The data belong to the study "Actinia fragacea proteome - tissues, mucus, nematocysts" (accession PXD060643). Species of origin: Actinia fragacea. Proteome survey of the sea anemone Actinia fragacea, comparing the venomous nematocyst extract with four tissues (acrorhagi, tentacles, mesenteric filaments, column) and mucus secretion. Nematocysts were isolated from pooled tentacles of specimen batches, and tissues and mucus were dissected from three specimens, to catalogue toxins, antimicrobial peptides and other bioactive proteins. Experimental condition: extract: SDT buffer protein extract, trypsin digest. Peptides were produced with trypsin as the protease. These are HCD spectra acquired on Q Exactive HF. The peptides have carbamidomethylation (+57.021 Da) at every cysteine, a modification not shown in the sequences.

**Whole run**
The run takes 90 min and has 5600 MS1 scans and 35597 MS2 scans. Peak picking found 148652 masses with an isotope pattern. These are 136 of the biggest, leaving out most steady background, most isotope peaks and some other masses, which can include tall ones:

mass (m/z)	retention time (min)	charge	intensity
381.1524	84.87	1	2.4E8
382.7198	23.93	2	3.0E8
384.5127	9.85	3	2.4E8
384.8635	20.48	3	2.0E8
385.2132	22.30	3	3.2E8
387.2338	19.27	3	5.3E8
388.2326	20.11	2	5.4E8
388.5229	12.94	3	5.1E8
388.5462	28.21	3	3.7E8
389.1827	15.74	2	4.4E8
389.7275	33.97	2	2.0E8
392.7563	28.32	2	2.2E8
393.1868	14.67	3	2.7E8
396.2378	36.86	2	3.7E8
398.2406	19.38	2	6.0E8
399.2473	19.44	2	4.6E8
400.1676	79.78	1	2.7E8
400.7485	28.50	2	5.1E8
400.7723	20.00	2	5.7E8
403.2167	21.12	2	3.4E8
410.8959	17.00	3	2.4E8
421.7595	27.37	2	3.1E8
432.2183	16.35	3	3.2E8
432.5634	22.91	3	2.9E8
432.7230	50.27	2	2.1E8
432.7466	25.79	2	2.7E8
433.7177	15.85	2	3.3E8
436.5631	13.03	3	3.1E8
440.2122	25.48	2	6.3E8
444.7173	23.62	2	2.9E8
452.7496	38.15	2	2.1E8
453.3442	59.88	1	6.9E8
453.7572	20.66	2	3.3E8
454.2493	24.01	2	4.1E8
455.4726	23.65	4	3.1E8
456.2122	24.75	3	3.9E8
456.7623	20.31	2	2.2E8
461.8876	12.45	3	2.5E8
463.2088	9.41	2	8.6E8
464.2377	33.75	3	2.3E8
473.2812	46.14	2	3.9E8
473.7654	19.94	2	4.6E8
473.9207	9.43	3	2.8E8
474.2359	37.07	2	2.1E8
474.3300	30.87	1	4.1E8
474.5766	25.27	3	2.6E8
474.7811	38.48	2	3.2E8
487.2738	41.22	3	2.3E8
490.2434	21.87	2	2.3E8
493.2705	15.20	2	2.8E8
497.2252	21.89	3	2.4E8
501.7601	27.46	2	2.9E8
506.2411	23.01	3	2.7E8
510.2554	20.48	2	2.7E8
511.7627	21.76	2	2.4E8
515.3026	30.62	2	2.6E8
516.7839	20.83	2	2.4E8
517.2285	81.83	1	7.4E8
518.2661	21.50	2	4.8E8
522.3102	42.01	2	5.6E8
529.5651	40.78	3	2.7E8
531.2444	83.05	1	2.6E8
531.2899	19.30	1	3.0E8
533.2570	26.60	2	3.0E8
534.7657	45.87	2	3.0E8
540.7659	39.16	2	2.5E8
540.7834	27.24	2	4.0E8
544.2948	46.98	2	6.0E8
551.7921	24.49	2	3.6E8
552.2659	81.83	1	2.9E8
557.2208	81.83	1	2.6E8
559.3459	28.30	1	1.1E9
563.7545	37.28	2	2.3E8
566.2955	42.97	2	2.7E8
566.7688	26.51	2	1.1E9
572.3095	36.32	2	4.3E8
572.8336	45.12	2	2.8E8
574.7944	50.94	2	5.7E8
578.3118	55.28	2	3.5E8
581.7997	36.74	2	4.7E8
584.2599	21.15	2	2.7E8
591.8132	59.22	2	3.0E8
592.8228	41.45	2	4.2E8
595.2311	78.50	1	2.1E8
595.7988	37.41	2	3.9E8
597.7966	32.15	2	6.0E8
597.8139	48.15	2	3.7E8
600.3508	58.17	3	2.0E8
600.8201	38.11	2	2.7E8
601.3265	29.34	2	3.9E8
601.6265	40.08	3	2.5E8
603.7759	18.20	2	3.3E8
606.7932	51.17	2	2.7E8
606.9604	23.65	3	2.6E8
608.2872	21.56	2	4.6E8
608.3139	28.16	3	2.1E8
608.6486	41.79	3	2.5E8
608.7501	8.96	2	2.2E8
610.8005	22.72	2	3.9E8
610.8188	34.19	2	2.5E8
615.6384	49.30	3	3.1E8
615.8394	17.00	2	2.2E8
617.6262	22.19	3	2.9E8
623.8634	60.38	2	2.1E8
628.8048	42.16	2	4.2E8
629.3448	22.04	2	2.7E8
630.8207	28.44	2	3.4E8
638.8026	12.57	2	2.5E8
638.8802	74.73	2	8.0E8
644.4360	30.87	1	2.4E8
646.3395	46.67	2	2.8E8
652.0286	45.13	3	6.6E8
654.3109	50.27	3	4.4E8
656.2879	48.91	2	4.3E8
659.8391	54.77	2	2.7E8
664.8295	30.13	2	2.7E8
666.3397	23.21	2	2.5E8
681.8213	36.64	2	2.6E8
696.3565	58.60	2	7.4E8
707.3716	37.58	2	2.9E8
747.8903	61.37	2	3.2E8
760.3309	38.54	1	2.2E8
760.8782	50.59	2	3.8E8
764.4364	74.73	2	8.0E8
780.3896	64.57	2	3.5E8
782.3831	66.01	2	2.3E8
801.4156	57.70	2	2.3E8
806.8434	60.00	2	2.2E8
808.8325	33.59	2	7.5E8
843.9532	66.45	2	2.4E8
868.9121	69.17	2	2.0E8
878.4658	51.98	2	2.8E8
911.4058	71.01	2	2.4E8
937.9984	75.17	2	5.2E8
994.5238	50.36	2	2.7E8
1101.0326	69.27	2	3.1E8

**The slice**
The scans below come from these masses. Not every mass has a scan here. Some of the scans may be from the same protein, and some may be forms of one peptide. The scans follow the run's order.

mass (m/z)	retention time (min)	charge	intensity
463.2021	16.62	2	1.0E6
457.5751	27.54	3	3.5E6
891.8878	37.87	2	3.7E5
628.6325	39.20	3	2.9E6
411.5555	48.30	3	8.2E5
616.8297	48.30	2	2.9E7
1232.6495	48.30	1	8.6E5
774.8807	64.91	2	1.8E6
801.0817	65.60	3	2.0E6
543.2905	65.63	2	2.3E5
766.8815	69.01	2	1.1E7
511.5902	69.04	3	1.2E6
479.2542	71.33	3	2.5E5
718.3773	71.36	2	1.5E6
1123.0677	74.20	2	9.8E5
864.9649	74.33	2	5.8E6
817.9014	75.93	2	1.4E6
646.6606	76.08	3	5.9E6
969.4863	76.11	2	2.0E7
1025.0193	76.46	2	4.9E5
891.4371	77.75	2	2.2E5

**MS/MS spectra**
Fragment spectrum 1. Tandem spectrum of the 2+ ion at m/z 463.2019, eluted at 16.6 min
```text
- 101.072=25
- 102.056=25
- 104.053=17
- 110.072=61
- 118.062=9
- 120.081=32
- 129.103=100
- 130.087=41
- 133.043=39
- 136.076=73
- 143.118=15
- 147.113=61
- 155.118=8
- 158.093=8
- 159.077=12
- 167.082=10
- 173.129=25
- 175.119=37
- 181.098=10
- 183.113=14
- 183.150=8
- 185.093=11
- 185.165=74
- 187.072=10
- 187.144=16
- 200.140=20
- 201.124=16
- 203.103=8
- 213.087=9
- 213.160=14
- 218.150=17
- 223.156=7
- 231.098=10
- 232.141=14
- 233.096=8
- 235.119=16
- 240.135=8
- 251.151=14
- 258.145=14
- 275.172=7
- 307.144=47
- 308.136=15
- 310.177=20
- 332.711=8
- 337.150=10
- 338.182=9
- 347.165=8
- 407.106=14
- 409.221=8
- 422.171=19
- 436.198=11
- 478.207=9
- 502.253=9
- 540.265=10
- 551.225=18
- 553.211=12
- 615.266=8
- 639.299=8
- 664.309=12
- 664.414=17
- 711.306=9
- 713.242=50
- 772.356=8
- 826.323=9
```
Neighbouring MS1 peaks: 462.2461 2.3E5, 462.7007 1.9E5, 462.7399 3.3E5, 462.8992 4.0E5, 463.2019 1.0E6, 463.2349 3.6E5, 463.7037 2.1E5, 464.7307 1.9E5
Marked peaks:
147.113  y1 +K
307.144  y2 +C
422.171  y3 +D
553.211  y4 +M
713.242  y5 +C
826.323  y6 +I
213.160  b2 +VI
129.103  y1-H2O
130.087  y1-NH3
185.165  a2
407.106  int CMD
104.053  M immonium
133.043  C(cam) immonium
Putative peptide: VICMDCK - near certain, 99%

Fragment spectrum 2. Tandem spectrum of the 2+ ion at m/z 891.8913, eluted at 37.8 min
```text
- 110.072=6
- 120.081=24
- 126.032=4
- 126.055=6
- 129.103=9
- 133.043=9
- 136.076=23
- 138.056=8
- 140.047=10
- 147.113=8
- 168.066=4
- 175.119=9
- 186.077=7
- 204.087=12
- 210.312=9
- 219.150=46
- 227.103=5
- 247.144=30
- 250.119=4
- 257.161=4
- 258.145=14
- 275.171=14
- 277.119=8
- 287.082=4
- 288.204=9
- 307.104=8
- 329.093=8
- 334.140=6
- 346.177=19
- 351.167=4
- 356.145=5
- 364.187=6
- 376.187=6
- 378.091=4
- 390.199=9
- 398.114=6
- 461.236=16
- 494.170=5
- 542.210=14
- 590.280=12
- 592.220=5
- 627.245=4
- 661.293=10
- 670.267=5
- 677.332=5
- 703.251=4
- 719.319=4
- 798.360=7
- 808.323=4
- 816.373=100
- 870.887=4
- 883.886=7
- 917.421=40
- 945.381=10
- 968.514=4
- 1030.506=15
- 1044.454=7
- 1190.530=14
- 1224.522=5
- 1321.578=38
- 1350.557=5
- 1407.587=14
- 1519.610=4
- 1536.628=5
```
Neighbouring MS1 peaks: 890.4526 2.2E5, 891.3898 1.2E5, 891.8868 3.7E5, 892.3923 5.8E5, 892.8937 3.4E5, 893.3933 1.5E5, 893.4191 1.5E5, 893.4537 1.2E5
Marked peaks:
147.113  y1 +K
275.171  y2 +Q
390.199  y3 +D
461.236  y4 +A
590.280  y5 +E
719.319  y6 +E
816.373  y7 +P
917.421  y8 +T
1030.506  y9 +L
1190.530  y10 +C
1350.557  y11 +C
1407.587  y12 +G
1536.628  y13 +E
247.144  b2 +VF
376.187  b3 +E
129.103  y1-H2O
257.161  y2-H2O
258.145  y2-NH3
798.360  y7-H2O
1519.610  y13-NH3
219.150  a2
227.103  int PE
277.119  int FE
334.140  int FEG
356.145  int PEE
378.091  int GCC
494.170  int FEGC
542.210  int PEEAD
670.267  int PEEADQ
120.081  F immonium
133.043  C(cam) immonium
Putative peptide: VFEGCCLTPEEADQK - near certain, 99%

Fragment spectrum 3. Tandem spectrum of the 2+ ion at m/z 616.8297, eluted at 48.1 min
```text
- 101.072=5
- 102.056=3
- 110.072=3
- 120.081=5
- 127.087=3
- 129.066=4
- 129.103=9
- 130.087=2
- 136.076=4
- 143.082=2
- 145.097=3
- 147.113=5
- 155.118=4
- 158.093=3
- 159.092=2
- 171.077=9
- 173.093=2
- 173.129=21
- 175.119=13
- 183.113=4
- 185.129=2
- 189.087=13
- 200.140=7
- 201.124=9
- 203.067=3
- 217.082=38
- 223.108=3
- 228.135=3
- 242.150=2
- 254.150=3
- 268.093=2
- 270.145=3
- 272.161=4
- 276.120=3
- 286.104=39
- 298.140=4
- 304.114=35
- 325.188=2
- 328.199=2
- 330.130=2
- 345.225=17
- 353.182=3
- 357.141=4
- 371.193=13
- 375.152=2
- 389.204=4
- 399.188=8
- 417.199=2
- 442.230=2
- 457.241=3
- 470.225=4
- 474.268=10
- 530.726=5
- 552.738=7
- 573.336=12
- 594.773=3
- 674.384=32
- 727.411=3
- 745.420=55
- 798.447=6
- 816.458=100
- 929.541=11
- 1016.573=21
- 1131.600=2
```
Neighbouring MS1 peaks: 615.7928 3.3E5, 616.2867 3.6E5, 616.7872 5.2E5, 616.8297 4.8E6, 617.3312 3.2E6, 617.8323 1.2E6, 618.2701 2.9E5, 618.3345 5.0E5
Marked peaks:
175.119  y1 +R
345.225  y3 +GL
474.268  y4 +E
573.336  y5 +V
674.384  y6 +T
745.420  y7 +A
816.458  y8 +A
929.541  y9 +I
1016.573  y10 +S
1131.600  y11 +D
217.082  b2 +TD
304.114  b3 +S
417.199  b4 +I
158.093  y1-NH3
328.199  y3-NH3
457.241  y4-NH3
727.411  y7-H2O
798.447  y8-H2O
286.104  b3-H2O
399.188  b4-H2O
470.225  b5-H2O
189.087  a2
276.120  a3
389.204  a4
143.082  int AA
145.097  int AT-CO
173.093  int AT
173.129  int SI-CO
183.113  int SI-H2O
185.129  int IA
201.124  int SI
203.067  int DS
254.150  int SIA-H2O
272.161  int SIA
102.056  E immonium
Putative peptide: TDSIAATVEGLR - near certain, 99%

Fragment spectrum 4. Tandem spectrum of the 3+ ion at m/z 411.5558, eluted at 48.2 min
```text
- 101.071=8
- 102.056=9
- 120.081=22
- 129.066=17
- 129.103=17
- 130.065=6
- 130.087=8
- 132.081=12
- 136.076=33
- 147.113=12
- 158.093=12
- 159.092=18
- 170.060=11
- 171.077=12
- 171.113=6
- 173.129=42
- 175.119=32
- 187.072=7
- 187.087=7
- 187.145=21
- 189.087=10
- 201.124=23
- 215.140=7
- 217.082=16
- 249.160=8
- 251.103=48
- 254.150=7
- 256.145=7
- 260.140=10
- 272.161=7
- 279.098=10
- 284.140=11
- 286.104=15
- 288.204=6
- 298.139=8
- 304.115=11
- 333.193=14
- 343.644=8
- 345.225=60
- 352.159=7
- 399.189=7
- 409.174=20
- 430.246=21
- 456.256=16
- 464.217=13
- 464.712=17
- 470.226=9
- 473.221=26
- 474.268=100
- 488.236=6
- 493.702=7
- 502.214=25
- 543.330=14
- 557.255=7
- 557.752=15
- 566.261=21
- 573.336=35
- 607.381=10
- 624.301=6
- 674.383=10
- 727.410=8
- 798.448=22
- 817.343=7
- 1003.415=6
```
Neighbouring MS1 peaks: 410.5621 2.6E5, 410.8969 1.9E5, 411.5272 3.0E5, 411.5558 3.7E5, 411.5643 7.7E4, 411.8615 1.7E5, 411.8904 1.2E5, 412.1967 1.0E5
Same neutral mass as scan 3, at another charge and at about the same time. The peaks in common include that scan's b2, b3, y1, y3, y4, y5 and y6.
Marked peaks:
175.119  y1 +R
288.204  y2 +L
345.225  y3 +G
474.268  y4 +E
573.336  y5 +V
674.383  y6 +T
217.082  b2 +TD
304.115  b3 +S
488.236  b5 +IA
158.093  y1-NH3
456.256  y4-H2O
727.410  y7-H2O
798.448  y8-H2O
286.104  b3-H2O
399.189  b4-H2O
470.226  b5-H2O
189.087  a2
254.150  int SIA-H2O
272.161  int SIA
102.056  E immonium
Putative peptide: TDSIAATVEGLR - near certain, 99%

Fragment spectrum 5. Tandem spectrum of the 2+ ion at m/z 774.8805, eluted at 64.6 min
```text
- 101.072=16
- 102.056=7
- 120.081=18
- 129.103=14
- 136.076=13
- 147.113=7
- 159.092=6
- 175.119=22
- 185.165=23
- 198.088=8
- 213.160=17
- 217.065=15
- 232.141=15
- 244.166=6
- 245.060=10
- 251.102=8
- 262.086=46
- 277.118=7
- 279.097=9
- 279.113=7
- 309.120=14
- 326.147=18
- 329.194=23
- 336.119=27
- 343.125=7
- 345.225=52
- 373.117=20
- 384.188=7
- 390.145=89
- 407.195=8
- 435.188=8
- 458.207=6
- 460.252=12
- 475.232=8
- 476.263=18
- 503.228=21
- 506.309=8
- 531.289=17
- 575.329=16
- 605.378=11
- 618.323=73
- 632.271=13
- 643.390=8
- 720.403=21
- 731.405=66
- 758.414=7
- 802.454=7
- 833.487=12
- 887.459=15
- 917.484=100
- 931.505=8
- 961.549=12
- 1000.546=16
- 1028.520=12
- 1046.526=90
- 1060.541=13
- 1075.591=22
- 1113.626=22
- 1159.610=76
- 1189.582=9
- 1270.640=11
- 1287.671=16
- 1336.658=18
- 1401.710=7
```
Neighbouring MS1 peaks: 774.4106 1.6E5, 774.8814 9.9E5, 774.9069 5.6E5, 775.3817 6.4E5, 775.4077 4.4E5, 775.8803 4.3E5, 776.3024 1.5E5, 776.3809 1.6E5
Marked peaks:
175.119  y1 +R
232.141  y2 +G
345.225  y3 +L
460.252  y4 +D
531.289  y5 +A
618.323  y6 +S
731.405  y7 +L
917.484  y8 +W
1046.526  y9 +E
1159.610  y10 +L
1287.671  y11 +Q
262.086  b2 +(carb)-M(ox)A
390.145  b3 +Q
503.228  b4 +L
632.271  b5 +E
1028.520  y9-H2O
1270.640  y11-NH3
198.088  b2-CH4SO
326.147  b3-CH4SO
373.117  b3-NH3
475.232  a4
101.072  Q immonium
102.056  E immonium
159.092  W immonium
Putative peptide: (carb)-M(ox)AQLEWLSADLGR - likely, 70%

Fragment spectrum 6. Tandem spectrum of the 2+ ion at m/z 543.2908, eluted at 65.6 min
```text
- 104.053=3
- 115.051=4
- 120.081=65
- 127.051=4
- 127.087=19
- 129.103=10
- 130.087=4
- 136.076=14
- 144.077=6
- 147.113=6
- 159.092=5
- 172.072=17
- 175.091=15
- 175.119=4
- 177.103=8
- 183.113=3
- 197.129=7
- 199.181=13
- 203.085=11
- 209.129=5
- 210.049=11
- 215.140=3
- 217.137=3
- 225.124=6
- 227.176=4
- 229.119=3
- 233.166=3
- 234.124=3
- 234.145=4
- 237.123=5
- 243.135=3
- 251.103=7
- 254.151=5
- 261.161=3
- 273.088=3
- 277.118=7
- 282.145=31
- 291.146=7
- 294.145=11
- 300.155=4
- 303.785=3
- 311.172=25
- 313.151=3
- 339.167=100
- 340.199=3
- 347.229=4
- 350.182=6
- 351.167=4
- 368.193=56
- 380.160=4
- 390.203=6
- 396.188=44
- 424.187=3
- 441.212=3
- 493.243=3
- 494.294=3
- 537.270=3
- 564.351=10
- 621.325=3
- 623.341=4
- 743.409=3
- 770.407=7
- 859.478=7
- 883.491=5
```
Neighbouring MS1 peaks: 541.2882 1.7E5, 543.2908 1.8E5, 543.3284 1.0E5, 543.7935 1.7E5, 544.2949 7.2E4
Marked peaks:
147.113  y1 +K
234.145  y2 +S
347.229  y3 +I
494.294  y4 +F
623.341  y5 +E
770.407  y6 +F
883.491  y7 +L
203.085  b2 +AM
129.103  y1-H2O
130.087  y1-NH3
175.091  a2
104.053  M immonium
120.081  F immonium
Putative peptide: AMLFEFISK - near certain, 99%

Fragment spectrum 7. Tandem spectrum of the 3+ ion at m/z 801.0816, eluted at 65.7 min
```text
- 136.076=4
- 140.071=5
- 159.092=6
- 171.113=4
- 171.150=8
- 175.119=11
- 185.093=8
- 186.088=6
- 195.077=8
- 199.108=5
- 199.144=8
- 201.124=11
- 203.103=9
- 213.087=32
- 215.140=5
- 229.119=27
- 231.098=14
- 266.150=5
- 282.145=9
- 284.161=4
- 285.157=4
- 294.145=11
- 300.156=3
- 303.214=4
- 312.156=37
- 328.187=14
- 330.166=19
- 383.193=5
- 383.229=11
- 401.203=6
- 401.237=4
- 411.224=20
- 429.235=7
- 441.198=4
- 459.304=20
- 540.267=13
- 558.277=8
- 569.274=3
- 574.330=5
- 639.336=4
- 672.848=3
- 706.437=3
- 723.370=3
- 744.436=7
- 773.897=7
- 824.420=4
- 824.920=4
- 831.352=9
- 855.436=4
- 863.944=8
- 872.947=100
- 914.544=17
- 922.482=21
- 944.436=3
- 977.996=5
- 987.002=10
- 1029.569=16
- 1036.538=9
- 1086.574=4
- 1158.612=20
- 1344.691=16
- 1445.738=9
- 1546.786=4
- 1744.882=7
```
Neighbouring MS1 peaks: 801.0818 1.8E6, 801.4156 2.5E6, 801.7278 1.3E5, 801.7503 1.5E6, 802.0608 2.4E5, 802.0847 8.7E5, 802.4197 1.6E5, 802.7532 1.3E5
Marked peaks:
175.119  y1 +R
303.214  y2 +K
459.304  y4 +GV
574.330  y5 +D
744.436  y7 +GL
401.237  y8^2 +G
914.544  y9 +I
1029.569  y10 +D
1158.612  y11 +E
1344.691  y12 +W
672.848  y12^2
1445.738  y13 +T
723.370  y13^2
1546.786  y14 +T
773.897  y14^2
824.420  y15^2 +T
1744.882  y16 +P
872.947  y16^2
922.482  y17^2 +V
987.002  y18^2 +E
1036.538  y19^2 +V
231.098  b2 +ET
330.166  b3 +V
429.235  b4 +V
558.277  b5 +E
863.944  y16-H2O^2
977.996  y18-H2O^2
213.087  b2-H2O
312.156  b3-H2O
411.224  b4-H2O
540.267  b5-H2O
639.336  b6-H2O
203.103  a2
171.113  int IG
171.150  int VV-CO
199.108  int PT
199.144  int VV
201.124  int TV
229.119  int VE
282.145  int PTT-H2O
300.156  int PTT
328.187  int VVE
401.203  int PTTT
159.092  W immonium
824.920  y15^2 M+1
Putative peptide: ETVVEVPTTTWEDIGGLDGVKR - near certain, 99%

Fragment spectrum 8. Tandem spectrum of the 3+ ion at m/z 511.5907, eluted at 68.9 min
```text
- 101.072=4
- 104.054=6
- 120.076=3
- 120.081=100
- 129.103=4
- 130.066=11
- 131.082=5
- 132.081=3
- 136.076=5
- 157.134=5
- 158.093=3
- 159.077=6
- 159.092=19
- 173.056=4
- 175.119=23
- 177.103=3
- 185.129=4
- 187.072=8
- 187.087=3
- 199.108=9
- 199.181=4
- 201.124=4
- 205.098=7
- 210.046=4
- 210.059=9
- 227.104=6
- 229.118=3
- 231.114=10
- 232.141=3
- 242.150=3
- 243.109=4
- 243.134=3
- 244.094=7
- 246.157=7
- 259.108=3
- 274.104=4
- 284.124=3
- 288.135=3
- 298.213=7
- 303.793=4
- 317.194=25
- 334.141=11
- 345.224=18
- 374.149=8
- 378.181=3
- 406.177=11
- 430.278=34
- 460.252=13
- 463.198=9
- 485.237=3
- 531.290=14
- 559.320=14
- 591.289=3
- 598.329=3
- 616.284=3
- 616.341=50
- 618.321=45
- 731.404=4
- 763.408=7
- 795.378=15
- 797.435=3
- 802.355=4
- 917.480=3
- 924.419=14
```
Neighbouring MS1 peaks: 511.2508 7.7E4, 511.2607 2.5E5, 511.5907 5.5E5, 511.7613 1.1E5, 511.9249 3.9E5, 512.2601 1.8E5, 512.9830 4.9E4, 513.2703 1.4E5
Marked peaks:
175.119  y1 +R
232.141  y2 +G
345.224  y3 +L
460.252  y4 +D
531.290  y5 +A
618.321  y6 +S
731.404  y7 +L
917.480  y8 +W
374.149  b3 +(carb)-MAQ
802.355  b6 +LEW
158.093  y1-NH3
274.104  int SAD
101.072  Q immonium
104.054  M immonium
159.092  W immonium
Putative peptide: (carb)-MAQLEWLSADLGR - very likely, 85%

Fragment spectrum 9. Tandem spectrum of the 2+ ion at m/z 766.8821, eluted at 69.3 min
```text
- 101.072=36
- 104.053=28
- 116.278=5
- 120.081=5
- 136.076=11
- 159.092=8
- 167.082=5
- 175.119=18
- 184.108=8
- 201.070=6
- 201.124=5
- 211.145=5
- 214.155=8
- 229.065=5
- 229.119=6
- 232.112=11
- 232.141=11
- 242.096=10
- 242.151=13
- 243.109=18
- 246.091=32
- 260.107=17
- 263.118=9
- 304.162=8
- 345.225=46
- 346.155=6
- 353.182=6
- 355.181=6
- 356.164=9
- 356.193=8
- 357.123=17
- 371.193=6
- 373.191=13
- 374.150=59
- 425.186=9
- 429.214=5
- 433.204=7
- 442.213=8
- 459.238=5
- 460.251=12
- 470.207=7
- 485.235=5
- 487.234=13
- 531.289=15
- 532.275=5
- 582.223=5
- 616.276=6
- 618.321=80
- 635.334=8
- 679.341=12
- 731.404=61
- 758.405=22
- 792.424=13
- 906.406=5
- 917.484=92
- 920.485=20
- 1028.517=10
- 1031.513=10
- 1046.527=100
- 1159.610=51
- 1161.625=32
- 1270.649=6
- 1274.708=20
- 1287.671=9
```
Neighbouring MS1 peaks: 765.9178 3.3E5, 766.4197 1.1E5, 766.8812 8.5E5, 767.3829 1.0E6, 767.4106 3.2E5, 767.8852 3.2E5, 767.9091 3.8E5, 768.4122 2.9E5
Same neutral mass as scan 8, in a different charge state and at about the same time. The peaks in common include that scan's y1, y2, y3, y4, y5, y6, y7 and y8.
Marked peaks:
175.119  y1 +R
232.141  y2 +G
345.225  y3 +L
460.251  y4 +D
531.289  y5 +A
618.321  y6 +S
731.404  y7 +L
917.484  y8 +W
1046.527  y9 +E
1159.610  y10 +L
1287.671  y11 +Q
246.091  b2 +(carb)-MA
374.150  b3 +Q
487.234  b4 +L
616.276  b5 +E
1028.517  y9-H2O
1270.649  y11-NH3
635.334  y11-H2O^2
357.123  b3-NH3
470.207  b4-NH3
346.155  a3
459.238  a4
201.124  int LS
214.155  int QL-CO
229.119  int DL
242.151  int QL
353.182  int QLE-H2O
371.193  int QLE
429.214  int LEW
101.072  Q immonium
104.053  M immonium
159.092  W immonium
Putative peptide: (carb)-MAQLEWLSADLGR - likely, 75%

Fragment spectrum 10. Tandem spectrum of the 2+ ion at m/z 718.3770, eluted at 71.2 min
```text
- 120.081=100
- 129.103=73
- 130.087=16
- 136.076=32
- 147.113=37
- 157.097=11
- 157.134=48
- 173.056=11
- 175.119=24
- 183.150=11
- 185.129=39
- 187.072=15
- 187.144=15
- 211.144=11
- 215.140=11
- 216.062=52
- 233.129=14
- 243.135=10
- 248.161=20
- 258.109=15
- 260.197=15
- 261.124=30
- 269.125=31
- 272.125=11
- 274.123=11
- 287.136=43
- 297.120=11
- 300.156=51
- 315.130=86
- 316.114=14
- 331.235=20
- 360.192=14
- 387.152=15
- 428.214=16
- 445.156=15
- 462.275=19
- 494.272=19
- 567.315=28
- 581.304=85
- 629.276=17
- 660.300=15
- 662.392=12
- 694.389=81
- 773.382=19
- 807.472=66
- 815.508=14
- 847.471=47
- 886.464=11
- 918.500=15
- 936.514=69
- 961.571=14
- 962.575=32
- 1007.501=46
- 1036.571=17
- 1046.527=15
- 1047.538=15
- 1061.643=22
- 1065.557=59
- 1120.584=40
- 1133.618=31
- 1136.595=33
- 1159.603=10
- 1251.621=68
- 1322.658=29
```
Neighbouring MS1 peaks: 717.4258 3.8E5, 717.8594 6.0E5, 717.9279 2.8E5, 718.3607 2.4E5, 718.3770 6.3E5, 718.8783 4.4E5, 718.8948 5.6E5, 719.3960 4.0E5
Marked peaks:
175.119  y1 +R
494.272  y4 +TAF
581.304  y5 +S
694.389  y6 +L
807.472  y7 +L
936.514  y8 +E
1065.557  y9 +E
1136.595  y10 +A
1251.621  y11 +D
1322.658  y12 +A
185.129  b2 +IA
300.156  b3 +D
629.276  b6 +AEE
918.500  y8-H2O
1047.538  y9-H2O
157.134  a2
187.072  int AD
215.140  int EL-CO
243.135  int EL
258.109  int ADA
316.114  int DAE
387.152  int ADAE
445.156  int DAEE
120.081  F immonium
Putative peptide: IADAEELLSTAFR - near certain, 99%

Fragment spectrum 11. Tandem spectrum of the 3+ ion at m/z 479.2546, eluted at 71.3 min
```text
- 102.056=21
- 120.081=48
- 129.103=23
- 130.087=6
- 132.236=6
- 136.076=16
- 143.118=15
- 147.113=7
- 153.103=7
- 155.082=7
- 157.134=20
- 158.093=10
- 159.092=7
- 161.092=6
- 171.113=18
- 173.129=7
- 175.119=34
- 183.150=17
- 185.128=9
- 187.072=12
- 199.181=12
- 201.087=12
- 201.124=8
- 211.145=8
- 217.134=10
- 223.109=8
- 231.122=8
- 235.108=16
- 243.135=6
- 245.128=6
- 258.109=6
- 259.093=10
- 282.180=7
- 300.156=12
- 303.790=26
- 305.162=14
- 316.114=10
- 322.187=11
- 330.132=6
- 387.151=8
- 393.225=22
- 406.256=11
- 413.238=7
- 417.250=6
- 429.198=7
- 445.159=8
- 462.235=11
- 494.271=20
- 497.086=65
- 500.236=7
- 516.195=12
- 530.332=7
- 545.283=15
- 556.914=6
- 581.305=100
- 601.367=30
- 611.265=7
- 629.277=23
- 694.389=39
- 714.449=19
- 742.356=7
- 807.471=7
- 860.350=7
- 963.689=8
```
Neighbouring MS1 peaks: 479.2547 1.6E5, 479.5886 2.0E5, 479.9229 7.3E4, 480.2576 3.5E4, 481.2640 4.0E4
The same neutral mass as scan 10, at another charge and at about the same time. The peaks in common include scan 10's b2, b3, b6, y1, y4, y5, y6 and y7.
Marked peaks:
175.119  y1 +R
322.187  y2 +F
393.225  y3 +A
494.271  y4 +T
581.305  y5 +S
694.389  y6 +L
807.471  y7 +L
185.128  b2 +IA
300.156  b3 +D
500.236  b5 +AE
629.277  b6 +E
742.356  b7 +L
158.093  y1-NH3
305.162  y2-NH3
611.265  b6-H2O
157.134  a2
173.129  int LS-CO
187.072  int AD
201.087  int AE
201.124  int LS
243.135  int EL
258.109  int ADA
259.093  int EE
316.114  int DAE
330.132  int AEE
387.151  int ADAE
445.159  int DAEE
102.056  E immonium
120.081  F immonium
Putative peptide: IADAEELLSTAFR - near certain, 99%

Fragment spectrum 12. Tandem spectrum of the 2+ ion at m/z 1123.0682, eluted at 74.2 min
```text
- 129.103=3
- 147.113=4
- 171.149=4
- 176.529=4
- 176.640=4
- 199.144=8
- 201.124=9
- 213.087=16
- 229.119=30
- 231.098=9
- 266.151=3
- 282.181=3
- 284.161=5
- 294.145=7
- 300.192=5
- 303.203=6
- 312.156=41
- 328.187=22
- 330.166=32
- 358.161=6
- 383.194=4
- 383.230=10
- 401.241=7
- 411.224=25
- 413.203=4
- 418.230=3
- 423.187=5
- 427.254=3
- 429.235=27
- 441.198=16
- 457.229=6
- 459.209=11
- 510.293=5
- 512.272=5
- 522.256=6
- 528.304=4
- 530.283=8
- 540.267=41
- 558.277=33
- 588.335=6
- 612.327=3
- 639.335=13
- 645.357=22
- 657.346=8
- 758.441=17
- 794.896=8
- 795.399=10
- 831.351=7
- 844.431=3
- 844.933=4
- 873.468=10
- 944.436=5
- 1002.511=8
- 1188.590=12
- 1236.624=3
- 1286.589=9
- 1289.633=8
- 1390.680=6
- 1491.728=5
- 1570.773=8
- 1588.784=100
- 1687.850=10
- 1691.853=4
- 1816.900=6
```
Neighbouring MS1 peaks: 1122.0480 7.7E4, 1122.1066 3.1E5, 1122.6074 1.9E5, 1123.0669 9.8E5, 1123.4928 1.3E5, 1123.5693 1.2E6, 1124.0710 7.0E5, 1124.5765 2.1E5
Against scan 7, this peptide measures about 156.10 Da lighter. Shared peaks include scan 7's b2, b3, b4 and b5. Moved by the same mass: that scan's y2 to 147.113 (y1 here), y4 to 303.203 (y3 here), y5 to 418.230 (y4 here), y7 to 588.335 (y6 here), y9 to 758.441 (y8 here).
Marked peaks:
147.113  y1 +K
303.203  y3 +GV
418.230  y4 +D
588.335  y6 +GL
645.357  y7 +G
758.441  y8 +I
873.468  y9 +D
1002.511  y10 +E
1188.590  y11 +W
1289.633  y12 +T
1390.680  y13 +T
1491.728  y14 +T
1588.784  y15 +P
794.896  y15^2
1687.850  y16 +V
844.431  y16^2
1816.900  y17 +E
231.098  b2 +ET
330.166  b3 +V
429.235  b4 +V
558.277  b5 +E
657.346  b6 +V
129.103  y1-H2O
1570.773  y15-H2O
213.087  b2-H2O
312.156  b3-H2O
411.224  b4-H2O
540.267  b5-H2O
639.335  b6-H2O
401.241  a4
530.283  a5
171.149  int VV-CO
199.144  int VV
201.124  int TV
229.119  int VE
282.181  int TVV-H2O
300.192  int TVV
328.187  int VVE
358.161  int EDI
427.254  int VVEV
795.399  y15^2 M+1
844.933  y16^2 M+1
Putative peptide: ETVVEVPTTTWEDIGGLDGVK - near certain, 99%

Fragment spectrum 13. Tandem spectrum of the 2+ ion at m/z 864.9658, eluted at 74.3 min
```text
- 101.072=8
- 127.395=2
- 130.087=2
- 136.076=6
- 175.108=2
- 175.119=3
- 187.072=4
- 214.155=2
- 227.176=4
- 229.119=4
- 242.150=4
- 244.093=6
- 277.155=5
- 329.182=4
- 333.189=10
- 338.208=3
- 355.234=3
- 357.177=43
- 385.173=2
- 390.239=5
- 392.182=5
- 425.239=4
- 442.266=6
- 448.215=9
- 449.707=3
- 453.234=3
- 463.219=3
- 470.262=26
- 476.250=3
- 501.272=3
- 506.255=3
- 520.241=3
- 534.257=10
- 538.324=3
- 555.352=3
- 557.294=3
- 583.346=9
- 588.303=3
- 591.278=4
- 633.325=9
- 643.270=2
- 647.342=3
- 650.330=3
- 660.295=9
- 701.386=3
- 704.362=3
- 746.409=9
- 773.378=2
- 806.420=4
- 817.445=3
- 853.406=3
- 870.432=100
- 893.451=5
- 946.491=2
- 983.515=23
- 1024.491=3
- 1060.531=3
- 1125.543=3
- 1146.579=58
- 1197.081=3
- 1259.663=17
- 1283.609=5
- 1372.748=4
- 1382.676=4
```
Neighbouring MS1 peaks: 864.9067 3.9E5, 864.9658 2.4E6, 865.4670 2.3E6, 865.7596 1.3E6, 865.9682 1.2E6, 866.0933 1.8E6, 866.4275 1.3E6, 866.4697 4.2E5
Marked peaks:
175.119  y1 +R
333.189  y3 +AS
448.215  y4 +D
660.295  y6 +PD
773.378  y7 +L
870.432  y8 +P
983.515  y9 +I
1146.579  y10 +Y
1259.663  y11 +I
1372.748  y12 +L
229.119  b2 +LD
357.177  b3 +Q
470.262  b4 +L
583.346  b5 +I
746.409  b6 +Y
643.270  y6-NH3
853.406  y8-NH3
453.234  b4-NH3
329.182  a3
442.266  a4
555.352  a5
187.072  int DA
214.155  int QL-CO
227.176  int LI
242.150  int QL
244.093  int DQ
277.155  int IY
355.234  int QLI
390.239  int LIY
101.072  Q immonium
136.076  Y immonium
Putative peptide: LDQLIYIPLPDDASR - near certain, 99%

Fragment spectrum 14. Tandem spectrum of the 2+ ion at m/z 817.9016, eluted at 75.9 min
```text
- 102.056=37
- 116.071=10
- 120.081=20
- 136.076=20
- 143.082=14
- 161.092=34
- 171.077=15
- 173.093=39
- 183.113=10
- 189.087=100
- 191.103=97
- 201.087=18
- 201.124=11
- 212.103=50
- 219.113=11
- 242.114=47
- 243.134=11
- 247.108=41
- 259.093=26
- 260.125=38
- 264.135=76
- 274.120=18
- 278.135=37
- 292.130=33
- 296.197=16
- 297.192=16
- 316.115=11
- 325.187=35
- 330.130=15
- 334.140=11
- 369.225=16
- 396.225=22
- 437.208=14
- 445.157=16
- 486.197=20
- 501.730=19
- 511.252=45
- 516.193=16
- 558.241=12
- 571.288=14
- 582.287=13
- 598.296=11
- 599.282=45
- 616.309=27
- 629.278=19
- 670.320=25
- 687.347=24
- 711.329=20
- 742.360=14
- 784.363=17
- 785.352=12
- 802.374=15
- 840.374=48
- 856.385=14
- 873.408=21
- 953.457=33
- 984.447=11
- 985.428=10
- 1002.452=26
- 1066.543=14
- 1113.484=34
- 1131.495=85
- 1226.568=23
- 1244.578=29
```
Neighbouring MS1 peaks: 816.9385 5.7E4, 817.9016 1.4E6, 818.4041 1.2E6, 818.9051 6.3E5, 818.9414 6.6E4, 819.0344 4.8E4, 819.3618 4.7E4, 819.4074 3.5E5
Marked peaks:
191.103  y2 +TA
278.135  y3 +S
292.130  b2 +QY
616.309  b5 +PNI
687.347  b6 +A
802.374  b7 +D
873.408  b8 +A
1002.452  b9 +E
1131.495  b10 +E
1244.578  b11 +L
173.093  y2-H2O
260.125  y3-H2O
274.120  b2-H2O
486.197  b4-NH3
598.296  b5-H2O
599.282  b5-NH3
670.320  b6-NH3
784.363  b7-H2O
785.352  b7-NH3
856.385  b8-NH3
984.447  b9-H2O
985.428  b9-NH3
1113.484  b10-H2O
1226.568  b11-H2O
264.135  a2
161.092  int ST-CO
171.077  int ST-H2O
183.113  int LS-H2O
189.087  int ST
201.087  int AE
201.124  int LS
212.103  int PN
243.134  int EL
259.093  int EE
316.115  int DAE
325.187  int PNI
330.130  int AEE
396.225  int PNIA
445.157  int DAEE
511.252  int PNIAD
582.287  int PNIADA
102.056  E immonium
136.076  Y immonium
Putative peptide: QYPNIADAEELLSTA - near certain, 99%

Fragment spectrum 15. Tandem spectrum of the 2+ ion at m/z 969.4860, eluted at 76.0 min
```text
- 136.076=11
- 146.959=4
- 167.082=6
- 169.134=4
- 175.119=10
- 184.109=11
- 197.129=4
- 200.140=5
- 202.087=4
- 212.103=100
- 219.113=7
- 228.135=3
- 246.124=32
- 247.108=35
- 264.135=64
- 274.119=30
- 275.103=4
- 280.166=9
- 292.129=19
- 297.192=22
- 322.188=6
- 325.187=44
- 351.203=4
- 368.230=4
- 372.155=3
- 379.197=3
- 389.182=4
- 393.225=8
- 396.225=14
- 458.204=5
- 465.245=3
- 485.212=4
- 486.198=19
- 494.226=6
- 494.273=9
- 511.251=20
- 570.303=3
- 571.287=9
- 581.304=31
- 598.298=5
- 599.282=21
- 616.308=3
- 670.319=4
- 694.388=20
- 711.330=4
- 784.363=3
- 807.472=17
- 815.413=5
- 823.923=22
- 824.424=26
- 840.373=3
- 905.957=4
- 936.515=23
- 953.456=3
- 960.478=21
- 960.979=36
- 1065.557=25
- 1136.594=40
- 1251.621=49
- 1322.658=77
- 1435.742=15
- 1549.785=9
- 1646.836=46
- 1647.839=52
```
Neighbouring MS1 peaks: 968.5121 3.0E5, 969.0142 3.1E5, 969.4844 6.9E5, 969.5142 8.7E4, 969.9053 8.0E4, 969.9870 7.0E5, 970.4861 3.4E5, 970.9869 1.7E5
Compared with scan 14, this peptide measures about 303.17 Da heavier. Recurring here: that scan's b2 and b5. Moved by the same mass: that scan's y2 to 494.273 (y4 here), y3 to 581.304 (y5 here).
Marked peaks:
175.119  y1 +R
322.188  y2 +F
393.225  y3 +A
494.273  y4 +T
581.304  y5 +S
694.388  y6 +L
807.472  y7 +L
936.515  y8 +E
1065.557  y9 +E
1136.594  y10 +A
1251.621  y11 +D
1322.658  y12 +A
1435.742  y13 +I
1549.785  y14 +N
1646.836  y15 +P
823.923  y15^2
292.129  b2 +QY
389.182  b3 +P
616.308  b5 +NI
815.413  y15-NH3^2
274.119  b2-H2O
275.103  b2-NH3
372.155  b3-NH3
485.212  b4-H2O
486.198  b4-NH3
598.298  b5-H2O
599.282  b5-NH3
670.319  b6-NH3
784.363  b7-H2O
264.135  a2
960.478  p-H2O^2
960.979  p-NH3^2
184.109  int PN-CO
200.140  int NI-CO
212.103  int PN
219.113  int AF
228.135  int NI
325.187  int PNI
396.225  int PNIA
511.251  int PNIAD
136.076  Y immonium
824.424  y15^2 M+1
1647.839  y15 M+1
Putative peptide: QYPNIADAEELLSTAFR - near certain, 99%

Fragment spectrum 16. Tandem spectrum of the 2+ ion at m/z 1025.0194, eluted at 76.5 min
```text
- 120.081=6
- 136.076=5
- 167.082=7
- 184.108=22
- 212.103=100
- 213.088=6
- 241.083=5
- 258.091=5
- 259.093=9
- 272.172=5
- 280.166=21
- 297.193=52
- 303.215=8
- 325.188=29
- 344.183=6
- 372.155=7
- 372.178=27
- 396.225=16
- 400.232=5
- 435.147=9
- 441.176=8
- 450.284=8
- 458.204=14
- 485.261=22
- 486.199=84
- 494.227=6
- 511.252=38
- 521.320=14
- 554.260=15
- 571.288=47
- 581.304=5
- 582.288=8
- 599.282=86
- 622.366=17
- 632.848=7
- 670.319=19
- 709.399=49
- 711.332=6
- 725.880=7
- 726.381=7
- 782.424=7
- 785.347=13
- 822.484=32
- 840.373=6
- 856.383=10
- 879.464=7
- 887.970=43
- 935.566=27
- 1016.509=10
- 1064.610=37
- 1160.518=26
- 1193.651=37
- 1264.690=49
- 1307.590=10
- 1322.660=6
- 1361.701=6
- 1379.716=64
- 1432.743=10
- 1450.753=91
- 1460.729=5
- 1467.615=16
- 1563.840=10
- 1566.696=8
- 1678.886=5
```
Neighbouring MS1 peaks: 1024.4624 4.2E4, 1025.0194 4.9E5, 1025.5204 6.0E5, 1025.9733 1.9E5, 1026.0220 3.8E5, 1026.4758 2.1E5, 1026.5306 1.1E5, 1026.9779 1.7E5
Marked peaks:
303.215  y2 +RK
450.284  y3 +F
521.320  y4 +A
622.366  y5 +T
709.399  y6 +S
822.484  y7 +L
935.566  y8 +L
1064.610  y9 +E
1193.651  y10 +E
1264.690  y11 +A
632.848  y11^2
1379.716  y12 +D
1450.753  y13 +A
725.880  y13^2
1563.840  y14 +I
782.424  y14^2
887.970  y16^2 +PN
372.155  b3 +(pyro)-QYP
486.199  b4 +N
599.282  b5 +I
670.319  b6 +A
785.347  b7 +D
856.383  b8 +A
1361.701  y12-H2O
1432.743  y13-H2O
879.464  y16-NH3^2
458.204  a4
571.288  a5
1016.509  p-NH3^2
184.108  int PN-CO
212.103  int PN
241.083  int EE-H2O
259.093  int EE
325.188  int PNI
372.178  int EEL
396.225  int PNIA
485.261  int EELL
511.252  int PNIAD
582.288  int PNIADA
120.081  F immonium
136.076  Y immonium
726.381  y13^2 M+1
Putative peptide: (pyro)-QYPNIADAEELLSTAFRK - near certain, 99%

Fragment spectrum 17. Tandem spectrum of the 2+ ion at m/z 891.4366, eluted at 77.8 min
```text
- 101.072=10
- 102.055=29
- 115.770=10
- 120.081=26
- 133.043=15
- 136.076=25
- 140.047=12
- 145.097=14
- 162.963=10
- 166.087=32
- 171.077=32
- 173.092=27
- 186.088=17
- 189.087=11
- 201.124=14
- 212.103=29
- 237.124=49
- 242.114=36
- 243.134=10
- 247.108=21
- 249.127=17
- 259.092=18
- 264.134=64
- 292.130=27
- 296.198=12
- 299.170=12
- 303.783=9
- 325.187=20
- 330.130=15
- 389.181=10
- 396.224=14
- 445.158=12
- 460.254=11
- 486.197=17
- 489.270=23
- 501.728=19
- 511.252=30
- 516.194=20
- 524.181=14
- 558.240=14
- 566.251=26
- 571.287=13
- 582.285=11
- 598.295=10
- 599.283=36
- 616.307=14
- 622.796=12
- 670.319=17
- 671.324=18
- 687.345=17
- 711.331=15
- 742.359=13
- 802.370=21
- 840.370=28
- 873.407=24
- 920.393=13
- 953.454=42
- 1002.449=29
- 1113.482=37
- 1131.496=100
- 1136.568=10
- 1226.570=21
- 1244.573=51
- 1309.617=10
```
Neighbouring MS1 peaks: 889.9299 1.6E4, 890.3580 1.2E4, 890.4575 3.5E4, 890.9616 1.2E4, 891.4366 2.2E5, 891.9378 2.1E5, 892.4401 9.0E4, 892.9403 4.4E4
Compared with scan 14, the neutral mass is about 147.07 Da heavier. Shared peaks include that scan's b2, b5, b6, b7, b8, b9, b10 and b11.
Marked peaks:
166.087  y1 +F
237.124  y2 +A
292.130  b2 +QY
389.181  b3 +P
616.307  b5 +NI
687.345  b6 +A
802.370  b7 +D
873.407  b8 +A
1002.449  b9 +E
1131.496  b10 +E
1244.573  b11 +L
486.197  b4-NH3
598.295  b5-H2O
599.283  b5-NH3
670.319  b6-NH3
1113.482  b10-H2O
1226.570  b11-H2O
101.072  a1
264.134  a2
145.097  int TA-CO
171.077  int ST-H2O
173.092  int TA
189.087  int ST
201.124  int LS
212.103  int PN
243.134  int EL
259.092  int EE
299.170  int NIA
325.187  int PNI
330.130  int AEE
396.224  int PNIA
445.158  int DAEE
511.252  int PNIAD
582.285  int PNIADA
102.055  E immonium
120.081  F immonium
136.076  Y immonium
Putative peptide: QYPNIADAEELLSTAF - near certain, 99%

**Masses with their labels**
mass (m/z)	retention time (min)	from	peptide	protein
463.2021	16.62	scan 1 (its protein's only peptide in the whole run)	VICMDCK	Succinate--CoA ligase [ADP-forming] subunit beta, mitochondrial (A0A6P8GWZ0) (rests on one peptide)
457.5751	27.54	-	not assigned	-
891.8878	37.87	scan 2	VFEGCCLTPEEADQK	Guanine nucleotide-binding protein subunit alpha-12-like (A0A6P8I5V9)
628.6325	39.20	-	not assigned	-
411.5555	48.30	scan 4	TDSIAATVEGLR	Lysosome-associated membrane glycoprotein 5 (A0A6P8HQ03)
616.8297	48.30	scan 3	TDSIAATVEGLR	Lysosome-associated membrane glycoprotein 5 (A0A6P8HQ03)
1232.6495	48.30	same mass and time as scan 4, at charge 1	TDSIAATVEGLR	Lysosome-associated membrane glycoprotein 5 (A0A6P8HQ03)
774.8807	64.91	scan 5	(carb)-M(ox)AQLEWLSADLGR (uncertain)	Lysosome-associated membrane glycoprotein 5 (A0A6P8HQ03), if the peptide is right
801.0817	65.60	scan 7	ETVVEVPTTTWEDIGGLDGVKR	vesicle-fusing ATPase (A0A6P8IMB3)
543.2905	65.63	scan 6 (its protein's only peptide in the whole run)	AMLFEFISK	dynamin GTPase (A0A6P8I518) (rests on one peptide)
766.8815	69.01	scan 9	(carb)-MAQLEWLSADLGR (uncertain)	Lysosome-associated membrane glycoprotein 5 (A0A6P8HQ03), if the peptide is right
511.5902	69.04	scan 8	(carb)-MAQLEWLSADLGR	Lysosome-associated membrane glycoprotein 5 (A0A6P8HQ03)
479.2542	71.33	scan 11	IADAEELLSTAFR	Uncharacterized protein LOC116306116 (A0A6P8IXB5)
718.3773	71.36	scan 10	IADAEELLSTAFR	Uncharacterized protein LOC116306116 (A0A6P8IXB5)
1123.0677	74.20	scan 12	ETVVEVPTTTWEDIGGLDGVK	vesicle-fusing ATPase (A0A6P8IMB3)
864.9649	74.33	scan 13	LDQLIYIPLPDDASR	vesicle-fusing ATPase (A0A6P8IMB3)
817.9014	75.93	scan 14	QYPNIADAEELLSTA	Uncharacterized protein LOC116306116 (A0A6P8IXB5)
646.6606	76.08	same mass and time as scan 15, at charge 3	QYPNIADAEELLSTAFR	Uncharacterized protein LOC116306116 (A0A6P8IXB5)
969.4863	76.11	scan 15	QYPNIADAEELLSTAFR	Uncharacterized protein LOC116306116 (A0A6P8IXB5)
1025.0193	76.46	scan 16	(pyro)-QYPNIADAEELLSTAFRK	Uncharacterized protein LOC116306116 (A0A6P8IXB5)
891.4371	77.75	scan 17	QYPNIADAEELLSTAF	Uncharacterized protein LOC116306116 (A0A6P8IXB5)

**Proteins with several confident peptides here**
- Scans 3, 4 and 8: 2 peptides of Lysosome-associated membrane glycoprotein 5 (LOC116291686, A0A6P8HQ03, Actinia tenebrosa). These scans cover residues 324-336 and 348-359 of its 437 residues. Scans 5 and 9 may belong here too.
- Scans 7, 12 and 13: 3 peptides of vesicle-fusing ATPase (LOC116302752, A0A6P8IMB3, Actinia tenebrosa). These scans cover residues 461-482 and 634-648 of its 806 residues.
- Scans 10, 11, 14, 15, 16 and 17: 5 peptides of Uncharacterized protein LOC116306116 (LOC116306116, A0A6P8IXB5, Actinia tenebrosa). These scans cover residues 528-545 of its 558 residues.